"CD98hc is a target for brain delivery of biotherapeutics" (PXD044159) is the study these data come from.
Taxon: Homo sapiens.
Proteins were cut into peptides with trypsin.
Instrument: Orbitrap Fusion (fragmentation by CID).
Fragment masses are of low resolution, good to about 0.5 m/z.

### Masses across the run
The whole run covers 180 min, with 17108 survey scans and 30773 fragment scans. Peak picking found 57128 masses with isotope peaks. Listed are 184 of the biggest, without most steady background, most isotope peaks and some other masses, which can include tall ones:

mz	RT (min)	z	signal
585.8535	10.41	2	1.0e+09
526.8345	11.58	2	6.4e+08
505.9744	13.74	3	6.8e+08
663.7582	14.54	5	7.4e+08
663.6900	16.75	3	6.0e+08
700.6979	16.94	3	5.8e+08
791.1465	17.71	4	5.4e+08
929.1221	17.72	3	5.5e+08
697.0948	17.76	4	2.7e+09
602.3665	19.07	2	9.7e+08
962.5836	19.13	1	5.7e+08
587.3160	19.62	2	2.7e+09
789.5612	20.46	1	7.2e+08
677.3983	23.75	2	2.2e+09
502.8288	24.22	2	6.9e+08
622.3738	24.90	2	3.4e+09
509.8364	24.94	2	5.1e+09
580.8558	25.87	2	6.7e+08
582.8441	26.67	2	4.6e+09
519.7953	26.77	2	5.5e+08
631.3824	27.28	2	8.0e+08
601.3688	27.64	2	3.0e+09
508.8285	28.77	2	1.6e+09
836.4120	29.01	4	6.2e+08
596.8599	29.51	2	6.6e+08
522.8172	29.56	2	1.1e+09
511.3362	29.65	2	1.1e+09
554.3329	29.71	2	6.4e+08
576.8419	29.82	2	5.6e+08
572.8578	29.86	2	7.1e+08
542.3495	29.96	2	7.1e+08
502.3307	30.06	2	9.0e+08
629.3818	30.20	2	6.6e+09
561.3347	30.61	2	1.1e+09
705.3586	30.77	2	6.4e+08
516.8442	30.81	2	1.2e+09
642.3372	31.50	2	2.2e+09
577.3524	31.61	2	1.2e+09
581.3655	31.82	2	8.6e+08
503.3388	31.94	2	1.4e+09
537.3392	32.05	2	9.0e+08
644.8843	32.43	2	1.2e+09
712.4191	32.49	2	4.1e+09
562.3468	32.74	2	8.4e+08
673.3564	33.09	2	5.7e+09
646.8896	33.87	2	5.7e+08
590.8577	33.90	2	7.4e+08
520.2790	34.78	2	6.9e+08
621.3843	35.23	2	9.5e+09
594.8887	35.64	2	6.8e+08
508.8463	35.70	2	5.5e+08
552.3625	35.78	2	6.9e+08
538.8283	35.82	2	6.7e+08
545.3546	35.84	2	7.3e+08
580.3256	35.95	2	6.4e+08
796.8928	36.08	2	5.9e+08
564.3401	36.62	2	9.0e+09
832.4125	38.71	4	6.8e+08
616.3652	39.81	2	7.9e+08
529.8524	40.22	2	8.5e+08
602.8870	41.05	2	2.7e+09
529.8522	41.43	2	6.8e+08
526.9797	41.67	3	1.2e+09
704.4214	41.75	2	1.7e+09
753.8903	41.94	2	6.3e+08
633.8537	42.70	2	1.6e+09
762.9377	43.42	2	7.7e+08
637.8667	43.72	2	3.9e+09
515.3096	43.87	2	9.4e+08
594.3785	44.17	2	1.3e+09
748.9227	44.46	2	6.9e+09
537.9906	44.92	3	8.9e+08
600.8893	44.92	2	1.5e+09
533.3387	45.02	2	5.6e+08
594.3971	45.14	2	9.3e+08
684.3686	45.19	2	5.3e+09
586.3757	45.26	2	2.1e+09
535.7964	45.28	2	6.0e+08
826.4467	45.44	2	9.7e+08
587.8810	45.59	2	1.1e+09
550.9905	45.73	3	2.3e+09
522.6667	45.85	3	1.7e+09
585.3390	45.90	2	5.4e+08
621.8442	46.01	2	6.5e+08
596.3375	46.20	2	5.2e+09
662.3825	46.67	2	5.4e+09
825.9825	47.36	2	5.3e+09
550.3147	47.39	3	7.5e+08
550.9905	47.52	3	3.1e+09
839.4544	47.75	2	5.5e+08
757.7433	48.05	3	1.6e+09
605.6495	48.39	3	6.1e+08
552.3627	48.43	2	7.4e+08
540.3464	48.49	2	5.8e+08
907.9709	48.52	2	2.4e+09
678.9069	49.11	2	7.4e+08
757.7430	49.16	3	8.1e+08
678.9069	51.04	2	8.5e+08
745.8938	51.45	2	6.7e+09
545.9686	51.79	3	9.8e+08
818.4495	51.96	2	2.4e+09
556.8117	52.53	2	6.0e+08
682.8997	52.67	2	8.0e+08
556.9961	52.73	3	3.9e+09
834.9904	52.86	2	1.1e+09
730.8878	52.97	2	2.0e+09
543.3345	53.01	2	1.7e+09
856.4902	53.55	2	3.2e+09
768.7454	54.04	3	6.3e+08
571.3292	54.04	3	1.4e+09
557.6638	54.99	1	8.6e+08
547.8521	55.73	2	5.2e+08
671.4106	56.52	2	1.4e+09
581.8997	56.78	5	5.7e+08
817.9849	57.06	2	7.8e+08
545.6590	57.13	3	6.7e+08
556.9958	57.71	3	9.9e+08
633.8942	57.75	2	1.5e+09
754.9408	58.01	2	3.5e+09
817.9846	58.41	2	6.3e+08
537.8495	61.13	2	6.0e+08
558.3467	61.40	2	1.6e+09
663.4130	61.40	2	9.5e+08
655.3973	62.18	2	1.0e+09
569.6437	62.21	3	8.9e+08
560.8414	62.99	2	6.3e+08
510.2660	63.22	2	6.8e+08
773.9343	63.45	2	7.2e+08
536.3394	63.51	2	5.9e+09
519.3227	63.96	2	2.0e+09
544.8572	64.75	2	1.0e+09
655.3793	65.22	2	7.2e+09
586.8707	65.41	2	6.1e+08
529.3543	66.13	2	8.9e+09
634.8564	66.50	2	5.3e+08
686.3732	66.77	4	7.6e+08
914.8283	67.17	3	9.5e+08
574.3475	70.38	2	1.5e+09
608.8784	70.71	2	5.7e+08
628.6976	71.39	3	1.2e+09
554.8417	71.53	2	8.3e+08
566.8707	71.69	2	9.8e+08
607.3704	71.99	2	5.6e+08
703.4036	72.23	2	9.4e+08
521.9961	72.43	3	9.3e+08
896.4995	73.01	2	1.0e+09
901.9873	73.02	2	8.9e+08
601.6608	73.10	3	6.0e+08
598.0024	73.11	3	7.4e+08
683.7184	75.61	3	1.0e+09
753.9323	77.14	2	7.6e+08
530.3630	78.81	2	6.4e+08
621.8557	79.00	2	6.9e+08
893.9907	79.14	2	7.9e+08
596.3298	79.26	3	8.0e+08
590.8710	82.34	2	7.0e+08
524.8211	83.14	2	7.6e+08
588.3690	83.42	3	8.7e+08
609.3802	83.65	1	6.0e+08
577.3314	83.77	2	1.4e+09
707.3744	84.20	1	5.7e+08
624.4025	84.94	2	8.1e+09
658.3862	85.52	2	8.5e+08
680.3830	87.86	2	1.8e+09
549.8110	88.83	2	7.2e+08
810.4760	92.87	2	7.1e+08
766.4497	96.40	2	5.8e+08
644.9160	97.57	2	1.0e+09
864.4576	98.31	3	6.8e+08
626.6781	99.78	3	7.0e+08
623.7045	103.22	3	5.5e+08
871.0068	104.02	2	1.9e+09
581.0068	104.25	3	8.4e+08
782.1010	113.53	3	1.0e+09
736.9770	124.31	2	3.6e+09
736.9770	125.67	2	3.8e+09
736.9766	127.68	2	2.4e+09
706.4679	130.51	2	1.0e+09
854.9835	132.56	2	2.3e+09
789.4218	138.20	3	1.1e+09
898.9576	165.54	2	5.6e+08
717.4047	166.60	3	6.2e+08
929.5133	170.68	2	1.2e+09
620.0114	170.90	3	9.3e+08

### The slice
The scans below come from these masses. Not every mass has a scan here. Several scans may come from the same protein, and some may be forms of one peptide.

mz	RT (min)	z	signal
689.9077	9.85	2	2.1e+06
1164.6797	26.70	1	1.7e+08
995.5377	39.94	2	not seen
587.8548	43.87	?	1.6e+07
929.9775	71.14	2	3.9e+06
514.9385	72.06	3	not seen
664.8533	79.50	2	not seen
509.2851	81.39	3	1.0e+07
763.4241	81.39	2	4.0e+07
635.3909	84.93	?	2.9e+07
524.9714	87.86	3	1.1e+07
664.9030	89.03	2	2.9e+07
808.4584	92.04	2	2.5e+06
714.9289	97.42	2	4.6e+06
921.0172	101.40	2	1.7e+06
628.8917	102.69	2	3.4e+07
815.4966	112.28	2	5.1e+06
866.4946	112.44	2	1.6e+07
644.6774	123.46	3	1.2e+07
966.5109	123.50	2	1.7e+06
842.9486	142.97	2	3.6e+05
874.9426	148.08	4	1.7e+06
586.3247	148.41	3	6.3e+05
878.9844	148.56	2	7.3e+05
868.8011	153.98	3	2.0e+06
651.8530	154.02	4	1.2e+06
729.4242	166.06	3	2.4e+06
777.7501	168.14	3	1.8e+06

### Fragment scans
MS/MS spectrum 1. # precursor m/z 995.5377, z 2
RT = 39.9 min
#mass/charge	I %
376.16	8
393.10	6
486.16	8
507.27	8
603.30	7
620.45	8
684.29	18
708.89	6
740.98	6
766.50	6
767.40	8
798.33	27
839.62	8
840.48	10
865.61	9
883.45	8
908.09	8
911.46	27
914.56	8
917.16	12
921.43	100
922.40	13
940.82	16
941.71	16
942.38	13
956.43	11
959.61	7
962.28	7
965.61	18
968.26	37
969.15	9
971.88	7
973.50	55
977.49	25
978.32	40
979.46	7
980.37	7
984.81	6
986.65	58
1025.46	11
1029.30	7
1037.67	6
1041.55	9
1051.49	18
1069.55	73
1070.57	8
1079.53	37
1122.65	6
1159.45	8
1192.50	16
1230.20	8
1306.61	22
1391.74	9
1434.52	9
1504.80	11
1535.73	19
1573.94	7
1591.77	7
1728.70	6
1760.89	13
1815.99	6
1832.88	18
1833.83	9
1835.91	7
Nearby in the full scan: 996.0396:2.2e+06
Peaks accounted for: 486.16 -> y4; 684.29 -> b4; 708.89 -> y14-18^2+; 767.40 -> y7; 798.33 -> b5; 883.45 -> a6; 911.46 -> b6; 921.43 -> y9; 922.40 -> y9 isotope; 986.65 -> prec-18^2+; 1041.55 -> a8; 1051.49 -> b8-18; 1069.55 -> b8; 1070.57 -> b8 isotope; 1079.53 -> y11; 1192.50 -> y12; 1306.61 -> y13; 1391.74 -> b12; 1504.80 -> b13; 1535.73 -> y15; 1573.94 -> b14-18; 1591.77 -> b14; 1815.99 -> b16
Assignment: (+229.16)-PQTQNLGTPGPALSHSR, 99%
Protein: Vinexin (SORBS3, O60504)

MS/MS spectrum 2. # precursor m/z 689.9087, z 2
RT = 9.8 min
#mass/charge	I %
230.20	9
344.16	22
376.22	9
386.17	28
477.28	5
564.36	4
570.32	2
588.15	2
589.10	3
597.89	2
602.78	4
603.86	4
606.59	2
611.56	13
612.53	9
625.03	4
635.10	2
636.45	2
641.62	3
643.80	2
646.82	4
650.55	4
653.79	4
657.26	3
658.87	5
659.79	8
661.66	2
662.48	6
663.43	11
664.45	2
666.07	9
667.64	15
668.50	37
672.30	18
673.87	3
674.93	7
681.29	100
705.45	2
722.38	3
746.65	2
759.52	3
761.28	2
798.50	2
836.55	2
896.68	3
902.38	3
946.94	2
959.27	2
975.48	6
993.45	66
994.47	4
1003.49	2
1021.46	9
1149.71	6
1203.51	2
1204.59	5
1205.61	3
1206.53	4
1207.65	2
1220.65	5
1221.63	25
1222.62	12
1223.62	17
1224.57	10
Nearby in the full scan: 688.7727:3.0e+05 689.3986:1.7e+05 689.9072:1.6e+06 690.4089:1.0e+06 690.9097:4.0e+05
Peaks accounted for: 376.22 -> y1; 386.17 -> b1; 477.28 -> y2; 564.36 -> y3; 570.32 -> b3; 657.26 -> b4; 681.29 -> prec-18^2+; 722.38 -> y5; 798.50 -> b6-17; 902.38 -> b7; 993.45 -> y8; 994.47 -> y8 isotope; 1003.49 -> b8
Assignment: (+229.16)-RPSSSASTK(+229.16), 99%
Protein: Sorbin and SH3 domain-containing protein 1 (SORBS1, Q9BX66)

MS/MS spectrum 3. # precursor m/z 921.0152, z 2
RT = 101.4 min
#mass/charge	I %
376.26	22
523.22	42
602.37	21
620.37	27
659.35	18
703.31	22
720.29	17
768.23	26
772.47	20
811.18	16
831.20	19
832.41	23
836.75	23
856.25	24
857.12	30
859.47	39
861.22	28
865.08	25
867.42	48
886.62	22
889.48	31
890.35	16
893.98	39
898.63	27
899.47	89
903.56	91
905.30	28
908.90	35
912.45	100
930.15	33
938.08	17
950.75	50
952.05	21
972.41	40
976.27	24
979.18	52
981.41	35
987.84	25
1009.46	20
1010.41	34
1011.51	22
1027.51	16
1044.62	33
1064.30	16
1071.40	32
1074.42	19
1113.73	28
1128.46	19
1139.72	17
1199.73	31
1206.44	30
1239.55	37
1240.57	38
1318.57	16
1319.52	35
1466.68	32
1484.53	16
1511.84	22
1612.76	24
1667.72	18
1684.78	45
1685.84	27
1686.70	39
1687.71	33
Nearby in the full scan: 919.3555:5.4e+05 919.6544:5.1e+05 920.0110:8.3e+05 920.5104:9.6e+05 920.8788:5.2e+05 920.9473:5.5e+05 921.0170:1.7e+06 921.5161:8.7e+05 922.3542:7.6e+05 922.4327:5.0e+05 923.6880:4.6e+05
Peaks accounted for: 376.26 -> y1; 523.22 -> y2; 602.37 -> b4; 620.37 -> y8^2+; 703.31 -> b5; 831.20 -> b6; 1010.41 -> y6; 1011.51 -> y6 isotope; 1074.42 -> b8; 1239.55 -> y8; 1318.57 -> b10
Assignment: (+229.16)-TGTLTQNEMIFK(+229.16), 90%
Protein: Probable phospholipid-transporting ATPase IIA (ATP9A, O75110) (or a close relative)

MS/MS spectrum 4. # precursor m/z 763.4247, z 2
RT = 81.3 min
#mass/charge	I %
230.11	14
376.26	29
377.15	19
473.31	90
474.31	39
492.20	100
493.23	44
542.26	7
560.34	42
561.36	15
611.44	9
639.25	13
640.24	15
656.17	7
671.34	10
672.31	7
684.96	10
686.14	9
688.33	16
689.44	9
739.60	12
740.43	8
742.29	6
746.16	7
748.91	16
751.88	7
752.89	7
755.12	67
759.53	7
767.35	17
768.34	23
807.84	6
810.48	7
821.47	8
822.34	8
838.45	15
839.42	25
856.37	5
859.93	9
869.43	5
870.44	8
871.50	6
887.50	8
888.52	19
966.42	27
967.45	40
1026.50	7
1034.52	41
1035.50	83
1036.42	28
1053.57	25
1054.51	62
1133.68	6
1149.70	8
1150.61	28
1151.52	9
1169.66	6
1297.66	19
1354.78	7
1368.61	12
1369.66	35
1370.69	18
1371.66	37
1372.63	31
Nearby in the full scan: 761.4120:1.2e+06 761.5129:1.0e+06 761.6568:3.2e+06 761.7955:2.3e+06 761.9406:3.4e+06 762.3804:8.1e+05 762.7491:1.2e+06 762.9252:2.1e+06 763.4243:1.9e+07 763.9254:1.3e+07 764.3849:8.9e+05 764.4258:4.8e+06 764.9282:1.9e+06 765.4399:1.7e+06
Peaks accounted for: 376.26 -> y1; 473.31 -> y2; 474.31 -> y2 isotope; 492.20 -> b2; 493.23 -> b2 isotope; 542.26 -> y3-18; 560.34 -> y3; 561.36 -> y3 isotope; 611.44 -> a3; 639.25 -> b3; 671.34 -> y4-17; 688.33 -> y4; 689.44 -> y4 isotope; 742.29 -> y5-17; 759.53 -> y5; 767.35 -> b4; 810.48 -> a5; 821.47 -> b5-17; 838.45 -> b5; 869.43 -> y6-18; 870.44 -> y6-17; 887.50 -> y6; 966.42 -> b6; 1034.52 -> y7; 1035.50 -> b7-18; 1053.57 -> b7; 1149.70 -> y8; 1150.61 -> b8; 1151.52 -> b8 isotope
Assignment: (+229.16)-FDFQAQSPK(+229.16), 99%
Protein: Vinexin (SORBS3, O60504)

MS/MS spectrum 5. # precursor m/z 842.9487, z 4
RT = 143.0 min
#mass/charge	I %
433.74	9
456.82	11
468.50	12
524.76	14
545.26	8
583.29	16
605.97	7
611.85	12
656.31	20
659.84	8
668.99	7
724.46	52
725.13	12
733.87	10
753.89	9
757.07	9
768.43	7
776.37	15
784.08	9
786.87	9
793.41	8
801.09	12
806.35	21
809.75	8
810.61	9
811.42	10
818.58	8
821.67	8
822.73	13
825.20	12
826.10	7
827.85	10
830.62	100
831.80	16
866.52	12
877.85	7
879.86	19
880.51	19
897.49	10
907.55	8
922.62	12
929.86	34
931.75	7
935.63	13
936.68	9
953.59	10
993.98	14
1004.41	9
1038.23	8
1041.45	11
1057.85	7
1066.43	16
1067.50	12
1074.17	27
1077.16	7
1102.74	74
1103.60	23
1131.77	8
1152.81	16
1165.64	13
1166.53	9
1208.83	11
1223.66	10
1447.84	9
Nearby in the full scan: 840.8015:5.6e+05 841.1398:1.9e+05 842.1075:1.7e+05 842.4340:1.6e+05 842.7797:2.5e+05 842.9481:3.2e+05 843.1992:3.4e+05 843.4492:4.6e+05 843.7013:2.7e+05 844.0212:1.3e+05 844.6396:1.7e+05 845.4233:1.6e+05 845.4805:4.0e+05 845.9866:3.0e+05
Peaks accounted for: none made
Assignment: unassigned

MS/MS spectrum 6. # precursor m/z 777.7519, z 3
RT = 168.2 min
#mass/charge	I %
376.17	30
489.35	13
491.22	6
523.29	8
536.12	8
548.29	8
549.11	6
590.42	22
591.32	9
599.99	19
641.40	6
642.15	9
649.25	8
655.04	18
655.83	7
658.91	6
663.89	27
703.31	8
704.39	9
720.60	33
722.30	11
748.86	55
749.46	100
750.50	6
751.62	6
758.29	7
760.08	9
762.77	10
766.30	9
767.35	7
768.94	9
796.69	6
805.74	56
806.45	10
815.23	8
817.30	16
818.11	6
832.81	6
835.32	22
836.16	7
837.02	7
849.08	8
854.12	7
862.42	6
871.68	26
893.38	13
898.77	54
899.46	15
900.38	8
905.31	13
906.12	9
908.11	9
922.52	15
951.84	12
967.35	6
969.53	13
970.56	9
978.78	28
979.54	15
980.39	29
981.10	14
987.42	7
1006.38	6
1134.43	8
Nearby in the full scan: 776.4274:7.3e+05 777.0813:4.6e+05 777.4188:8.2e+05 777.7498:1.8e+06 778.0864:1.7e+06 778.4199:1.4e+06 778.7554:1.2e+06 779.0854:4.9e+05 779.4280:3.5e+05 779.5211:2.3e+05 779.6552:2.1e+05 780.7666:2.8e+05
Peaks accounted for: 376.17 -> y1; 489.35 -> y2; 536.12 -> b5; 590.42 -> y3; 591.32 -> y3 isotope; 655.04 -> y9-18^2+; 663.89 -> y9^2+; 720.60 -> y10^2+; 722.30 -> b6; 748.86 -> y11^2+; 758.29 -> b13^2+; 805.74 -> y12^2+; 817.30 -> b7-18; 818.11 -> b7-18 isotope; 835.32 -> b7; 836.16 -> b7 isotope; 862.42 -> b15-18^2+; 871.68 -> b15^2+; 898.77 -> y13^2+; 969.53 -> b17-18^2+; 978.78 -> b17^2+; 980.39 -> y14^2+; 987.42 -> b9-18
Assignment: ADGEYWLGLQNMHLLTLK(+229.16), 99%
Protein: Microfibril-associated glycoprotein 4 (MFAP4, P55083)

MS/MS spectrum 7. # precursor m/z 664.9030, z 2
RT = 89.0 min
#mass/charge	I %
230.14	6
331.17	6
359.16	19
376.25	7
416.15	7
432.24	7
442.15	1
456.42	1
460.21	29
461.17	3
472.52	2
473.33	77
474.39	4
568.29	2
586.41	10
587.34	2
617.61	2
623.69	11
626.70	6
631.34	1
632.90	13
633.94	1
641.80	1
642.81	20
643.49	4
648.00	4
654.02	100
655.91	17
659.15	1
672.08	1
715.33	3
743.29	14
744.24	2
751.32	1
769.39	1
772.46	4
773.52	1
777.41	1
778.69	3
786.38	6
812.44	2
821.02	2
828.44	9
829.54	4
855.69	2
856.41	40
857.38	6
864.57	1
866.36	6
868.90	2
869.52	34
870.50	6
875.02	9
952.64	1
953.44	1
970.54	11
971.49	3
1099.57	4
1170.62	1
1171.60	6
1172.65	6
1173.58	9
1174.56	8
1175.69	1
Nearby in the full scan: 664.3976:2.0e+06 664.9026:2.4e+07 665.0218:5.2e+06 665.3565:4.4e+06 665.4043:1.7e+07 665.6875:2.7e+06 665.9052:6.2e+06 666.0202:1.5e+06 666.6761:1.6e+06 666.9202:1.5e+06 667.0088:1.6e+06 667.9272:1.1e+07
Peaks accounted for: 331.17 -> a1; 359.16 -> b1; 376.25 -> y1; 432.24 -> a2; 460.21 -> b2; 461.17 -> b2 isotope; 473.33 -> y2; 474.39 -> y2 isotope; 568.29 -> y3-18; 586.41 -> y3; 587.34 -> y3 isotope; 655.91 -> prec-18^2+; 715.33 -> a4; 743.29 -> b4; 744.24 -> b4 isotope; 772.46 -> y4; 773.52 -> y4 isotope; 828.44 -> a5; 856.41 -> b5; 857.38 -> b5 isotope; 869.52 -> y5; 870.50 -> y5 isotope; 970.54 -> y6; 971.49 -> y6 isotope
Assignment: (+229.16)-ETPWLPK(+229.16), 99%
Protein: Protein-arginine deiminase type-2 (PADI2, Q9Y2J8)

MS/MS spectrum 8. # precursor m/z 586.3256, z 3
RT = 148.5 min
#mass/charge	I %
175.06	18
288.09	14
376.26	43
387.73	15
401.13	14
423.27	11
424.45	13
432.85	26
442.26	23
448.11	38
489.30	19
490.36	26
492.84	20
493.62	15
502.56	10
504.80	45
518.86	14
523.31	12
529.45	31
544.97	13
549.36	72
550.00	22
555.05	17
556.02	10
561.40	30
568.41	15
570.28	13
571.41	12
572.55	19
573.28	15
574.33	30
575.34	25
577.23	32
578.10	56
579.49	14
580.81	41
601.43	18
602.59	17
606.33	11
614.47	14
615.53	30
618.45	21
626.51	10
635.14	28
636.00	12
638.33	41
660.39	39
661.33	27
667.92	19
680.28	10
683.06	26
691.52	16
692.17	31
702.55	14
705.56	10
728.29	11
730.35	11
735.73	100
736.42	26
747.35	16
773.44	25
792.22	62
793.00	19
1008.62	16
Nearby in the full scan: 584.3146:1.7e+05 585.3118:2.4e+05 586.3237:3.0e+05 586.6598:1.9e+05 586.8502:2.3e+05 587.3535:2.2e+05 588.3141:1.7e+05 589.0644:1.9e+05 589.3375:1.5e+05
Peaks accounted for: 175.06 -> y1; 288.09 -> y2; 387.73 -> y6^2+; 401.13 -> y3; 492.84 -> b7^2+; 529.45 -> y4; 549.36 -> b8^2+; 601.43 -> y10^2+; 660.39 -> y5; 728.29 -> b5; 735.73 -> b11^2+; 773.44 -> y6; 792.22 -> b12^2+
Assignment: (+229.16)-DNPTAQQIMQLLR, 90%
Protein: Golgin subfamily A member 2 (GOLGA2, Q08379)

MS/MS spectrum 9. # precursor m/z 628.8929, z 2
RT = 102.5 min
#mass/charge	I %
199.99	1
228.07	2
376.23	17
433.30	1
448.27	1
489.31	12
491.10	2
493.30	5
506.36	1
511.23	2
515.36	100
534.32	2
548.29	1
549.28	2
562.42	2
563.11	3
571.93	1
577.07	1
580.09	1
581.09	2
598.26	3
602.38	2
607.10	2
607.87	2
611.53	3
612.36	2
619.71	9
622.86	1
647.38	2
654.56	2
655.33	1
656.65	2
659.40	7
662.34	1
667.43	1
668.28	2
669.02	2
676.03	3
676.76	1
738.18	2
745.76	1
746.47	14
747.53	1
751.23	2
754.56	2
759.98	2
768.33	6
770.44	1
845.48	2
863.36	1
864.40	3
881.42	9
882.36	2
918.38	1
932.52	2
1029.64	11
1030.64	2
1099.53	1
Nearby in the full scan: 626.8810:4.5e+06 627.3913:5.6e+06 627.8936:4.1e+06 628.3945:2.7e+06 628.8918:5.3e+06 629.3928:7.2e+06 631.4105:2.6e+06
Peaks accounted for: 376.23 -> y1; 489.31 -> y2; 493.30 -> b5-18; 511.23 -> b5; 515.36 -> y8^2+; 598.26 -> b6; 602.38 -> y3; 619.71 -> prec-18^2+; 659.40 -> y4; 746.47 -> y5; 747.53 -> y5 isotope; 768.33 -> b8; 864.40 -> b9-17; 881.42 -> b9; 882.36 -> b9 isotope; 1029.64 -> y8; 1030.64 -> y8 isotope
Assignment: NLPSVSGLLK(+229.16), 99%
Protein: Amine oxidase [flavin-containing] A (MAOA, P21397)

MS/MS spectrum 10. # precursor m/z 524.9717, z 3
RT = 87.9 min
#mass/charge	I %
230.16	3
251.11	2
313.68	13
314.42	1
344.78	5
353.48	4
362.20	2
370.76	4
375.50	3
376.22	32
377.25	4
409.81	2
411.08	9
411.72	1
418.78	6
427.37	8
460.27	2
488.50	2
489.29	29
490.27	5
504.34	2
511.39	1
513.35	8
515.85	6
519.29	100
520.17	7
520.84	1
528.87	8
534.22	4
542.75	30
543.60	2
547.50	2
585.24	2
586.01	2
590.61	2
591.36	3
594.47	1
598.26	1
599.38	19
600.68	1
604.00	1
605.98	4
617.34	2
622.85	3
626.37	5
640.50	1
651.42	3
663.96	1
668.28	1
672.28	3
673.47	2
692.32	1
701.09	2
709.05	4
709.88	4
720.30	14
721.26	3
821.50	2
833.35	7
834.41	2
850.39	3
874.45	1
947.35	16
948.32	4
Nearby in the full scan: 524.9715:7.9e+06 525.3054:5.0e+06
Peaks accounted for: 313.68 -> y3^2+; 370.76 -> y4^2+; 376.22 -> y1; 377.25 -> y1 isotope; 427.37 -> y5^2+; 489.29 -> y2; 490.27 -> y2 isotope; 519.29 -> prec-18^3+; 542.75 -> b7^2+; 591.36 -> b3; 599.38 -> b8^2+; 622.85 -> y8^2+; 626.37 -> y3; 720.30 -> b4; 721.26 -> b4 isotope; 833.35 -> b5; 834.41 -> b5 isotope; 947.35 -> b6; 948.32 -> b6 isotope
Assignment: (+229.16)-VMMELNHLK(+229.16), 99%
Protein: EMILIN-2 (EMILIN2, Q9BXX0)

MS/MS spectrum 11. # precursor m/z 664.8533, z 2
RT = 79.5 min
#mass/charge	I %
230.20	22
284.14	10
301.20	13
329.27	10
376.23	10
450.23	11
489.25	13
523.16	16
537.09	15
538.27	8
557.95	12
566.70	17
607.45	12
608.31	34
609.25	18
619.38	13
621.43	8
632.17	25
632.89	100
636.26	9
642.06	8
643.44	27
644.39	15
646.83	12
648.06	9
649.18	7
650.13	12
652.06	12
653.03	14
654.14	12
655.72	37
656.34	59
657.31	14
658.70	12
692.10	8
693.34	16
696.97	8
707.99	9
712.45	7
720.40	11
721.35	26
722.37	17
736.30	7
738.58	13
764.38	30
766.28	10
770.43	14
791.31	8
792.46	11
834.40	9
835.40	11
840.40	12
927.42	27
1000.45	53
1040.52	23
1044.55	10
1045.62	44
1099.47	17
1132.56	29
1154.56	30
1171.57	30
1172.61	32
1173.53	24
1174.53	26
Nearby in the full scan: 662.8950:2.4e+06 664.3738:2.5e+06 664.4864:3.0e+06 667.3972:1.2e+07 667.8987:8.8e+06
Peaks accounted for: 301.20 -> a1; 329.27 -> b1; 489.25 -> b2; 608.31 -> a3; 636.26 -> b3; 655.72 -> prec-18^2+; 693.34 -> y5; 736.30 -> a4; 764.38 -> b4; 840.40 -> y6; 927.42 -> b5; 1000.45 -> y7; 1040.52 -> b6; 1154.56 -> b7
Assignment: (+229.16)-VC(+57.02)FQYLNR, 99%
Protein: Protein-arginine deiminase type-2 (PADI2, Q9Y2J8)

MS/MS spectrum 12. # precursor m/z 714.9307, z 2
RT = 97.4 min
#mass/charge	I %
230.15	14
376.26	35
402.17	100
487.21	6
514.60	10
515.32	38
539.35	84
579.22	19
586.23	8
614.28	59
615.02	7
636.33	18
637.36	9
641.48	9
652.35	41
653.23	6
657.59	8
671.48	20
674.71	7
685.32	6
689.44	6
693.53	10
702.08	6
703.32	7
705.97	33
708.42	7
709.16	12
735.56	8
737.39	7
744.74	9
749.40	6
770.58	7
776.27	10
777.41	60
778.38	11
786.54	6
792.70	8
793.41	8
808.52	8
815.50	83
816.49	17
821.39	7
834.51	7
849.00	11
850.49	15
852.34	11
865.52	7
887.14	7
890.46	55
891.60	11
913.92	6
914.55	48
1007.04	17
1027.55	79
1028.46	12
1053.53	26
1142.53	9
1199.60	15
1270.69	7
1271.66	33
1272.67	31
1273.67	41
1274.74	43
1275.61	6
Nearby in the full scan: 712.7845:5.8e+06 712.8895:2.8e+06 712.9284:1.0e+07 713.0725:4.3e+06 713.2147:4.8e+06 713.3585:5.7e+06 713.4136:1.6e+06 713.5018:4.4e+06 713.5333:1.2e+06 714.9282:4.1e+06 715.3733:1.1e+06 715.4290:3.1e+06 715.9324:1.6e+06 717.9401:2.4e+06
Peaks accounted for: 376.26 -> y1; 402.17 -> b2; 487.21 -> a3; 514.60 -> y6^2+; 515.32 -> b3; 539.35 -> y2; 614.28 -> b4; 652.35 -> y3; 653.23 -> y3 isotope; 705.97 -> prec-18^2+; 749.40 -> a5; 777.41 -> b5; 778.38 -> b5 isotope; 815.50 -> y4; 816.49 -> y4 isotope; 890.46 -> b6; 891.60 -> b6 isotope; 914.55 -> y5; 1027.55 -> y6; 1028.46 -> y6 isotope; 1053.53 -> b7; 1142.53 -> y7
Assignment: (+229.16)-GDIVYIYK(+229.16), 99%
Protein: Sorbin and SH3 domain-containing protein 1 (SORBS1, Q9BX66)

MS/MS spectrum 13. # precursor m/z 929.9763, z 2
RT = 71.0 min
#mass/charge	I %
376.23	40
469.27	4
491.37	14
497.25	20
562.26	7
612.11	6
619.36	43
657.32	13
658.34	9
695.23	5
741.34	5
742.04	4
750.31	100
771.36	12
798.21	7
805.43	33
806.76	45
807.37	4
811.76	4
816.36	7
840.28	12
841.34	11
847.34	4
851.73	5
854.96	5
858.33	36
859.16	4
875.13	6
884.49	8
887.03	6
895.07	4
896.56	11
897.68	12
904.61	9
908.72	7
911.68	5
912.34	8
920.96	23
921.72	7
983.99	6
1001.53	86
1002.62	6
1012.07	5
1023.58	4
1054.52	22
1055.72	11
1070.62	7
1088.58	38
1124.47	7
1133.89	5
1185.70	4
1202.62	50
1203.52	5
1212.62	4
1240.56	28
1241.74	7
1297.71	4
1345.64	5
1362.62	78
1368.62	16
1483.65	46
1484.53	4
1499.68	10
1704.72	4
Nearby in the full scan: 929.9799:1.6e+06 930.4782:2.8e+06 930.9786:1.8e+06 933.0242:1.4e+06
Peaks accounted for: 376.23 -> y1; 469.27 -> a4; 491.37 -> y2; 497.25 -> b4; 562.26 -> y3; 619.36 -> y4; 657.32 -> b5; 741.34 -> y11-18^2+; 750.31 -> y11^2+; 771.36 -> b6; 805.43 -> y5; 806.76 -> y12^2+; 840.28 -> b7-18; 858.33 -> b7; 859.16 -> b7 isotope; 904.61 -> y6; 920.96 -> prec-18^2+; 1001.53 -> y7; 1002.62 -> y7 isotope; 1054.52 -> b9; 1055.72 -> b9 isotope; 1070.62 -> y8-18; 1088.58 -> y8; 1185.70 -> y9-17; 1202.62 -> y9; 1203.52 -> y9 isotope; 1212.62 -> a10; 1240.56 -> b10; 1241.74 -> b10 isotope; 1297.71 -> b11; 1345.64 -> y10-17; 1362.62 -> y10; 1368.62 -> b12; 1483.65 -> b13; 1484.53 -> b13 isotope; 1499.68 -> y11
Assignment: FVIHC(+57.02)NSPVWGADK(+229.16), 99%
Protein: Core histone macro-H2A.1 (MACROH2A1, O75367)

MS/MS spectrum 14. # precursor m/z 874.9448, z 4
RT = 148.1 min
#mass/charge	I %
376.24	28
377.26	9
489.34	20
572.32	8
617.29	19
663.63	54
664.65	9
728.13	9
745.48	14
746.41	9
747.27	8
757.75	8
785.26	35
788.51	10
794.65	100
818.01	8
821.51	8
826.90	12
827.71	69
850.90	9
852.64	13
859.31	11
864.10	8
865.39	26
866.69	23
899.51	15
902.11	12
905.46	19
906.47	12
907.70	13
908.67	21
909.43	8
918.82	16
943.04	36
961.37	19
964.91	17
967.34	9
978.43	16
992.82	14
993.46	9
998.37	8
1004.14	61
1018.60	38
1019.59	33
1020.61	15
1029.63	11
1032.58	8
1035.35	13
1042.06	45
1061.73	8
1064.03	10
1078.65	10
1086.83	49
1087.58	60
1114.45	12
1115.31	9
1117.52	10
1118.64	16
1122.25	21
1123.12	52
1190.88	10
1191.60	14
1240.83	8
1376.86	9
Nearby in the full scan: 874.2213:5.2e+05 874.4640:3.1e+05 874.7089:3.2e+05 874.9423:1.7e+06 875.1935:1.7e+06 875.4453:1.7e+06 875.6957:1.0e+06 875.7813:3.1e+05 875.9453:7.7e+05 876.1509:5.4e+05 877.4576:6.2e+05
Peaks accounted for: 376.24 -> y1; 377.26 -> y1 isotope; 489.34 -> y2; 572.32 -> b4; 617.29 -> y3; 663.63 -> y9^2+; 745.48 -> y4; 850.90 -> b13^2+; 905.46 -> y5; 906.47 -> y5 isotope; 964.91 -> b15^2+; 992.82 -> y14^2+; 1018.60 -> y6; 1086.83 -> b17^2+; 1117.52 -> y7; 1122.25 -> b18^2+; 1376.86 -> b22^2+
Assignment: (+229.16)-TLGAWGSLC(+57.02)NSHWDIEDAHVLC(+57.02)QQLK(+229.16), 99%
Protein: Scavenger receptor cysteine-rich type 1 protein M130 (CD163, Q86VB7)

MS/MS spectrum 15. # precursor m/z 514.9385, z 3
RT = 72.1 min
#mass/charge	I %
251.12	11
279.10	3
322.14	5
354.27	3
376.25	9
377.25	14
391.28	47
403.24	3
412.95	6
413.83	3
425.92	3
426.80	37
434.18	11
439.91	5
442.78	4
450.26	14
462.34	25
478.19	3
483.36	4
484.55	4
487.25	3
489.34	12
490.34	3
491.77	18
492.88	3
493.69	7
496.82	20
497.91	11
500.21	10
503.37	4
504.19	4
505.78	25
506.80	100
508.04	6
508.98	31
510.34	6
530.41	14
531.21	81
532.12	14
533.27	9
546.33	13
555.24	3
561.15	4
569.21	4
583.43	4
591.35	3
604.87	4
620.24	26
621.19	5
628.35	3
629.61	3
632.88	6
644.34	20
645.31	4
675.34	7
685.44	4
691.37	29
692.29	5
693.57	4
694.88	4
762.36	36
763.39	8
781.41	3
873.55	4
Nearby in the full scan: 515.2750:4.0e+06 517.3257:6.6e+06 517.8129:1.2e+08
Peaks accounted for: 391.28 -> b4^2+; 426.80 -> b5^2+; 434.18 -> y3; 450.26 -> y8^2+; 462.34 -> b6^2+; 496.82 -> b7-18^2+; 505.78 -> b7^2+; 506.80 -> y9^2+; 508.98 -> prec-18^3+; 531.21 -> b2; 532.12 -> b2 isotope; 533.27 -> y4; 546.33 -> b8-18^2+; 604.87 -> b9^2+; 620.24 -> y5; 621.19 -> y5 isotope; 644.34 -> b3; 645.31 -> b3 isotope; 691.37 -> y6; 692.29 -> y6 isotope; 762.36 -> y7; 781.41 -> b4
Assignment: (+229.16)-WDLHAASVVC(+57.02)R, 99%
Protein: Lysyl oxidase homolog 3 (LOXL3, P58215)

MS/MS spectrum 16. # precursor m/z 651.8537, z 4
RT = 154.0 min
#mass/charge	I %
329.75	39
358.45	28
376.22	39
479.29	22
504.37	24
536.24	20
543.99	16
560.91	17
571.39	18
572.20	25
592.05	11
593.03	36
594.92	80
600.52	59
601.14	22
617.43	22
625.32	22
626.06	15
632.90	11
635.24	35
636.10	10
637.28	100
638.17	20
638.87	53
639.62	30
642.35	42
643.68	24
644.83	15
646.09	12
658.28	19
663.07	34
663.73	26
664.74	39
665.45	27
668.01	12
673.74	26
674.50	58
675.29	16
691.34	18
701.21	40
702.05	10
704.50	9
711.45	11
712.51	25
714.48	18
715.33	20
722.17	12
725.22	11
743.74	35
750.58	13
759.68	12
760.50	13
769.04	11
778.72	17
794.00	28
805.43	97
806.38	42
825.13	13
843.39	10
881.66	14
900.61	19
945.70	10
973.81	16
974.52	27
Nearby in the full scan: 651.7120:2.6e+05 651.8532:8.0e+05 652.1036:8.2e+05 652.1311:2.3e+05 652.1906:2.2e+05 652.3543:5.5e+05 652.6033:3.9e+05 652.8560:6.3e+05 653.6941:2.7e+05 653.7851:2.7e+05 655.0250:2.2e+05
Peaks accounted for: 329.75 -> y4^2+; 376.22 -> y1; 504.37 -> y2; 543.99 -> y9^2+; 600.52 -> y10^2+; 642.35 -> b3; 658.28 -> y4; 664.74 -> y11^2+; 714.48 -> y12^2+; 715.33 -> y5; 778.72 -> y13^2+; 805.43 -> b4; 806.38 -> b4 isotope; 843.39 -> y6; 881.66 -> b13^2+; 900.61 -> y7 or y15^2+; 945.70 -> b14^2+
Assignment: (+229.16)-WLLYPM(+15.99)QVELEGGQGPGQK(+229.16), 99%
Protein: Integrin alpha-7 (ITGA7, Q13683)

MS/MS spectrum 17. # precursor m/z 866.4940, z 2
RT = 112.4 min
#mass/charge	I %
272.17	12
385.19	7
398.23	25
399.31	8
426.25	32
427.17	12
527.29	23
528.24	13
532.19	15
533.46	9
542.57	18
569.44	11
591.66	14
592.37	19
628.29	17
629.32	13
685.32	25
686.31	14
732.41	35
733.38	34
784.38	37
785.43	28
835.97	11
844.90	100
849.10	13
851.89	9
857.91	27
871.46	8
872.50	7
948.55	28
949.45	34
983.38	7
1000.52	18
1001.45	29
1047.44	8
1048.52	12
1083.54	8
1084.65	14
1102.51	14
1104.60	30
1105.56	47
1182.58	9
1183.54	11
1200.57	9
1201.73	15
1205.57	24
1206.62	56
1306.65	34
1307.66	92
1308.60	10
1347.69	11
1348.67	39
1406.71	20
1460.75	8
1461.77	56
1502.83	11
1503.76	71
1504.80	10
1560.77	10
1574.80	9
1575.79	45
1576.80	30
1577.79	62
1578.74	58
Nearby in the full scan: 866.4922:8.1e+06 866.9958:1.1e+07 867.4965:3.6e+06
Peaks accounted for: 272.17 -> y2; 385.19 -> y3; 398.23 -> a2; 426.25 -> b2; 427.17 -> b2 isotope; 527.29 -> b3; 532.19 -> y4; 628.29 -> b4; 685.32 -> b5; 686.31 -> b5 isotope; 732.41 -> y6; 784.38 -> b6; 871.46 -> b7; 948.55 -> y8; 983.38 -> b8-17; 1000.52 -> b8; 1047.44 -> y9; 1083.54 -> b9-18; 1104.60 -> y10; 1182.58 -> b10-18; 1200.57 -> b10; 1205.57 -> y11; 1306.65 -> y12; 1347.69 -> b11; 1460.75 -> b12
Assignment: (+229.16)-PVTTGVSETVFLPR, 99%
Protein: HLA class II histocompatibility antigen, DR alpha chain (HLA-DRA, P01903)

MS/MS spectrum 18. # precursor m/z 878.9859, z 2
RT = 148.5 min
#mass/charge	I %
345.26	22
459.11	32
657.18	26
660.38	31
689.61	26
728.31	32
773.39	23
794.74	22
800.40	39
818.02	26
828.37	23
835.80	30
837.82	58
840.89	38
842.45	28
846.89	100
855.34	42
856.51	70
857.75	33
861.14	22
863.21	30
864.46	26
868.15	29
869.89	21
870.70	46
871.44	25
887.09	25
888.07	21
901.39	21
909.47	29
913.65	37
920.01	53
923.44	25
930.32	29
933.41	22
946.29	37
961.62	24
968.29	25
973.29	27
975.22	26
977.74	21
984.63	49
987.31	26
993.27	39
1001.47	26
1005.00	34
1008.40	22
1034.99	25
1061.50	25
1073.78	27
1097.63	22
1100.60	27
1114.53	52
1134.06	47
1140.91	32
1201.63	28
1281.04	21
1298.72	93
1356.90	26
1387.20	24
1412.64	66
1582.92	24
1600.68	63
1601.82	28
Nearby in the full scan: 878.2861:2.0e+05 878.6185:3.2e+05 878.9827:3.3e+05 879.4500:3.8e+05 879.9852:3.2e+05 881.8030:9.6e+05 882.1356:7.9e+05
Same neutral mass as scan 8, in a different charge state and at about the same time. Shared peaks include scan 8's b5, y5 and y6.
Peaks accounted for: 345.26 -> b1; 459.11 -> b2; 657.18 -> b4; 660.38 -> y5; 728.31 -> b5; 773.39 -> y6; 856.51 -> b6; 869.89 -> prec-18^2+; 901.39 -> y7; 984.63 -> b7; 1097.63 -> b8; 1100.60 -> y9; 1201.63 -> y10; 1298.72 -> y11; 1356.90 -> b10; 1412.64 -> y12; 1582.92 -> b12
Assignment: (+229.16)-DNPTAQQIMQLLR, 99%
Protein: Golgin subfamily A member 2 (GOLGA2, Q08379)

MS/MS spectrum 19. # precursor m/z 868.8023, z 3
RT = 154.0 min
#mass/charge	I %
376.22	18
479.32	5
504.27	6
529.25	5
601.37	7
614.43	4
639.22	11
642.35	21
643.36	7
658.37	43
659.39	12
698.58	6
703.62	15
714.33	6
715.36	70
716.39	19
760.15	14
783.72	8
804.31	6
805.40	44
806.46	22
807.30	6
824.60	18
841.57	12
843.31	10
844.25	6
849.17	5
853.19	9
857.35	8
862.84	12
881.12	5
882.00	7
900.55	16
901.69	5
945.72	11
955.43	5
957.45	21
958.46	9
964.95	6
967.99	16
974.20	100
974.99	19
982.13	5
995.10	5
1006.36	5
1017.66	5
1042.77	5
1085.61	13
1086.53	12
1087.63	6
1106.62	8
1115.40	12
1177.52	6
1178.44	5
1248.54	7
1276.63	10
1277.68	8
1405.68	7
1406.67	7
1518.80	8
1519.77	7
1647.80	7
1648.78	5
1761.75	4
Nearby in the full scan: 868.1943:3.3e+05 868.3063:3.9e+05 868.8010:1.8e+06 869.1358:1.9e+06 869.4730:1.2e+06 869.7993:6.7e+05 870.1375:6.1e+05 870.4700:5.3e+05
The same neutral mass as scan 16, at another charge and at about the same time. Recurring here: that scan's b3, b4, b14^2+, y1, y2, y4, y5 and y12^2+.
Peaks accounted for: 376.22 -> y1; 479.32 -> y8^2+; 504.27 -> y2; 529.25 -> b2; 614.43 -> a3; 642.35 -> b3; 643.36 -> b3 isotope; 658.37 -> y4; 659.39 -> y4 isotope; 703.62 -> b9^2+; 714.33 -> y12^2+; 715.36 -> y5; 716.39 -> y5 isotope; 760.15 -> b10^2+; 805.40 -> b4; 806.46 -> b4 isotope; 824.60 -> b11^2+; 853.19 -> b12^2+; 862.84 -> prec-18^3+; 900.55 -> y15^2+ or y7; 945.72 -> b14^2+; 957.45 -> y8; 958.46 -> y8 isotope; 964.95 -> b15-18^2+; 974.20 -> b15^2+; 982.13 -> y16^2+; 1115.40 -> b18^2+; 1177.52 -> b7; 1178.44 -> b7 isotope; 1276.63 -> b8; 1277.68 -> b8 isotope; 1405.68 -> b9; 1406.67 -> b9 isotope; 1518.80 -> b10; 1519.77 -> b10 isotope; 1647.80 -> b11; 1648.78 -> b11 isotope; 1761.75 -> b13
Assignment: (+229.16)-WLLYPM(+15.99)QVELEGGQGPGQK(+229.16), 99%
Protein: Integrin alpha-7 (ITGA7, Q13683)

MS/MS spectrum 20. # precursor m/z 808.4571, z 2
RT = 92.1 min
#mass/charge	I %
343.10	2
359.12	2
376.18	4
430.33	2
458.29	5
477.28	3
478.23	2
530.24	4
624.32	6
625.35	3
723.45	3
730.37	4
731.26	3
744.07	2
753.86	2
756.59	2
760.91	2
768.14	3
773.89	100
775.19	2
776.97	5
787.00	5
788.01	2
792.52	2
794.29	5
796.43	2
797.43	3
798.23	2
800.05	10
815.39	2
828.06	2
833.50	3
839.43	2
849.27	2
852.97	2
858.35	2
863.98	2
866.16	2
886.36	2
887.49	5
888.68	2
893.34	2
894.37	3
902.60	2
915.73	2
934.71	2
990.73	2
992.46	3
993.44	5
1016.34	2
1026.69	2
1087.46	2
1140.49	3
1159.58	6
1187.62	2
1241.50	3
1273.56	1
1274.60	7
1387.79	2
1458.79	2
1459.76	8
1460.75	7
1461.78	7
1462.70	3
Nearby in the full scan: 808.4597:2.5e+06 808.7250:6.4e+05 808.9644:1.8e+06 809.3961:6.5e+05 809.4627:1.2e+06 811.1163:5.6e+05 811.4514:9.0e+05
Peaks accounted for: 343.10 -> b1; 359.12 -> y1-17; 376.18 -> y1; 477.28 -> y2; 624.32 -> y3; 723.45 -> y4; 730.37 -> b5; 992.46 -> b7
Assignment: (+229.16)-LSGNEYVFTK(+229.16), 90%
Protein: High affinity cAMP-specific and IBMX-insensitive 3',5'-cyclic phosphodiesterase 8B (PDE8B, O95263)

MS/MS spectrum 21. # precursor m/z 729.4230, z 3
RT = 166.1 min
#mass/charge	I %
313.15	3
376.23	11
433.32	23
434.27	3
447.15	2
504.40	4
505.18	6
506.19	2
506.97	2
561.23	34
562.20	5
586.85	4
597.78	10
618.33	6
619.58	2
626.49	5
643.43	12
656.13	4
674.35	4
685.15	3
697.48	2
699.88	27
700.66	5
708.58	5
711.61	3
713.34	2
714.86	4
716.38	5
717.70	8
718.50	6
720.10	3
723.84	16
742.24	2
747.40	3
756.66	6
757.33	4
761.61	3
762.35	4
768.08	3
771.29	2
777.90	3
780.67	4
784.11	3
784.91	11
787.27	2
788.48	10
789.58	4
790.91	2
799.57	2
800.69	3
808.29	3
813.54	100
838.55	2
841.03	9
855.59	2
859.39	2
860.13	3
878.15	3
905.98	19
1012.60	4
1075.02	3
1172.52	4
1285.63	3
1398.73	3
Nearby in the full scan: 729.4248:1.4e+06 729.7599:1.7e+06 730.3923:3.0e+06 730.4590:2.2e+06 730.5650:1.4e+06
Peaks accounted for: 376.23 -> y1; 433.32 -> y2; 434.27 -> y2 isotope; 506.97 -> b7^2+; 561.23 -> y3; 562.20 -> y3 isotope; 586.85 -> b8^2+; 643.43 -> b9^2+; 674.35 -> y4; 699.88 -> b10^2+; 788.48 -> y5; 789.58 -> y5 isotope; 813.54 -> b12^2+; 905.98 -> b14^2+; 1012.60 -> b7; 1172.52 -> b8; 1285.63 -> b9; 1398.73 -> b10
Assignment: (+229.16)-VQVVEDIC(+57.02)LLNIQGK(+229.16), 99%
Protein: EMILIN-2 (EMILIN2, Q9BXX0)

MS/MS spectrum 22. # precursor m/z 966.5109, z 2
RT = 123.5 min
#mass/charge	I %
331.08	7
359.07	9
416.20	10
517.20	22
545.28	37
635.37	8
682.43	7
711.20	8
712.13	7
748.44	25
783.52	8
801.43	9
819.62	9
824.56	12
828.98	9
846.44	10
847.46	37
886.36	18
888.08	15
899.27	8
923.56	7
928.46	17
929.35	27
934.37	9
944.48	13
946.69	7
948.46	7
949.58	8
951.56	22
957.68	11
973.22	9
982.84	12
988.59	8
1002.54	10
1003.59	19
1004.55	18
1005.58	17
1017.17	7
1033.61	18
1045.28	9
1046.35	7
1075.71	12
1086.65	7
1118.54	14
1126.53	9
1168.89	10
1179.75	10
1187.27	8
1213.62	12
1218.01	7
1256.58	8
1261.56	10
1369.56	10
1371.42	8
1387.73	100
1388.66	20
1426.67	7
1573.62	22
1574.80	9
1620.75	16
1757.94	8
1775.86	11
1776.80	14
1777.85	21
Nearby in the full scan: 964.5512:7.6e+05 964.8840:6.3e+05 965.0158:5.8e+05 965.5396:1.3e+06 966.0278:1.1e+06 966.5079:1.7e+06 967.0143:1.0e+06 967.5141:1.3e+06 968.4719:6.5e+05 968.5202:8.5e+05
Peaks accounted for: 331.08 -> a1; 359.07 -> b1; 416.20 -> b2; 517.20 -> a3; 545.28 -> b3; 682.43 -> y6; 886.36 -> y8; 899.27 -> b7; 957.68 -> prec-18^2+; 1033.61 -> y9; 1387.73 -> y13; 1388.66 -> y13 isotope; 1573.62 -> y15; 1574.80 -> y15 isotope; 1620.75 -> b14; 1757.94 -> b15
Assignment: (+229.16)-EGEPGSLFGFSVALHR, 99%
Protein: Integrin alpha-7 (ITGA7, Q13683)

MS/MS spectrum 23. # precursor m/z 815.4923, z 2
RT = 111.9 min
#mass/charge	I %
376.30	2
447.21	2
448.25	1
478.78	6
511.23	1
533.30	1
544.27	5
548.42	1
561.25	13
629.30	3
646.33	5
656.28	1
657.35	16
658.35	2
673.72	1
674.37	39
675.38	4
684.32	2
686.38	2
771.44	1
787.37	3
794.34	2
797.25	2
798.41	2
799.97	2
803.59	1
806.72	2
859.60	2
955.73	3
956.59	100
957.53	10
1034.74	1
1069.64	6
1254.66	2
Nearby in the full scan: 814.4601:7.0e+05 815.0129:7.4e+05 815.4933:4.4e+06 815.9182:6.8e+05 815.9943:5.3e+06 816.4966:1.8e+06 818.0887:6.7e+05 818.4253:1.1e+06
Peaks accounted for: 447.21 -> y2; 478.78 -> y7^2+; 544.27 -> b5-17; 561.25 -> b5; 646.33 -> a6; 657.35 -> b6-17; 658.35 -> b6-17 isotope; 674.37 -> b6; 675.38 -> b6 isotope; 771.44 -> b7; 956.59 -> y7; 957.53 -> y7 isotope; 1069.64 -> y8
Assignment: YVINAIPPTLTAK(+229.16), 99%
Protein: Amine oxidase [flavin-containing] A (MAOA, P21397)

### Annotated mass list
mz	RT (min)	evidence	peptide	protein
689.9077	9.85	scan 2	(+229.16)-RPSSSASTK(+229.16)	SORBS1
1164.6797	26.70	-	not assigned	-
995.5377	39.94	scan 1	(+229.16)-PQTQNLGTPGPALSHSR	SORBS3
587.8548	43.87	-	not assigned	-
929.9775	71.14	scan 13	FVIHC(+57.02)NSPVWGADK(+229.16)	MACROH2A1
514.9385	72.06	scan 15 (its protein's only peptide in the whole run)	(+229.16)-WDLHAASVVC(+57.02)R	LOXL3 (rests on one peptide)
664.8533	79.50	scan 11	(+229.16)-VC(+57.02)FQYLNR	PADI2
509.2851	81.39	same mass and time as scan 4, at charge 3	(+229.16)-FDFQAQSPK(+229.16)	SORBS3
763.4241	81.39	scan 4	(+229.16)-FDFQAQSPK(+229.16)	SORBS3
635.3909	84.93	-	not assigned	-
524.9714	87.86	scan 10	(+229.16)-VMMELNHLK(+229.16)	EMILIN2
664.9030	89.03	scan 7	(+229.16)-ETPWLPK(+229.16)	PADI2
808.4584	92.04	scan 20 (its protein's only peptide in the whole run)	(+229.16)-LSGNEYVFTK(+229.16)	PDE8B (rests on one peptide)
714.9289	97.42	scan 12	(+229.16)-GDIVYIYK(+229.16)	SORBS1
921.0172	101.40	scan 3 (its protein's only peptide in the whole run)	(+229.16)-TGTLTQNEMIFK(+229.16)	ATP9A (or a close relative) (rests on one peptide)
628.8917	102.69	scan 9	NLPSVSGLLK(+229.16)	MAOA
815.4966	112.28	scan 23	YVINAIPPTLTAK(+229.16)	MAOA
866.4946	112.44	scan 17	(+229.16)-PVTTGVSETVFLPR	HLA-DRA
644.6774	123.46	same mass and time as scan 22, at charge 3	(+229.16)-EGEPGSLFGFSVALHR	ITGA7
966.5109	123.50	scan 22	(+229.16)-EGEPGSLFGFSVALHR	ITGA7
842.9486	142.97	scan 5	not assigned	-
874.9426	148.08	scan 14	(+229.16)-TLGAWGSLC(+57.02)NSHWDIEDAHVLC(+57.02)QQLK(+229.16)	CD163
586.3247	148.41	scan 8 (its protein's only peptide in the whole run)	(+229.16)-DNPTAQQIMQLLR	GOLGA2 (rests on one peptide)
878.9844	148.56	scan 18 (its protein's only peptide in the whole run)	(+229.16)-DNPTAQQIMQLLR	GOLGA2 (rests on one peptide)
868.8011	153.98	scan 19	(+229.16)-WLLYPM(+15.99)QVELEGGQGPGQK(+229.16)	ITGA7
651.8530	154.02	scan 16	(+229.16)-WLLYPM(+15.99)QVELEGGQGPGQK(+229.16)	ITGA7
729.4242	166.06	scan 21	(+229.16)-VQVVEDIC(+57.02)LLNIQGK(+229.16)	EMILIN2
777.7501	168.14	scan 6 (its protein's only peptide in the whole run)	ADGEYWLGLQNMHLLTLK(+229.16)	MFAP4 (rests on one peptide)

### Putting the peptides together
- Scans 1 and 4: 2 peptides of Vinexin (SORBS3, O60504). These scans cover residues 389-397 and 578-594 of its 671 residues.
- Scans 2 and 12: 2 peptides of Sorbin and SH3 domain-containing protein 1 (SORBS1, Q9BX66). These scans cover residues 701-709 and 817-824 of its 1292 residues.
- Scans 7 and 11: 2 peptides of Protein-arginine deiminase type-2 (PADI2, Q9Y2J8). These scans cover residues 158-164 and 337-344 of its 665 residues.
- Scans 9 and 23: 2 peptides of Amine oxidase [flavin-containing] A (MAOA, P21397). These scans cover residues 268-280 and 494-503 of its 527 residues.
- Scans 10 and 21: 2 peptides of EMILIN-2 (EMILIN2, Q9BXX0). These scans cover residues 535-543 and 546-560 of its 1053 residues.
- Scans 16, 19 and 22: 2 peptides of Integrin alpha-7 (ITGA7, Q13683). These scans cover residues 45-60 and 918-936 of its 1181 residues.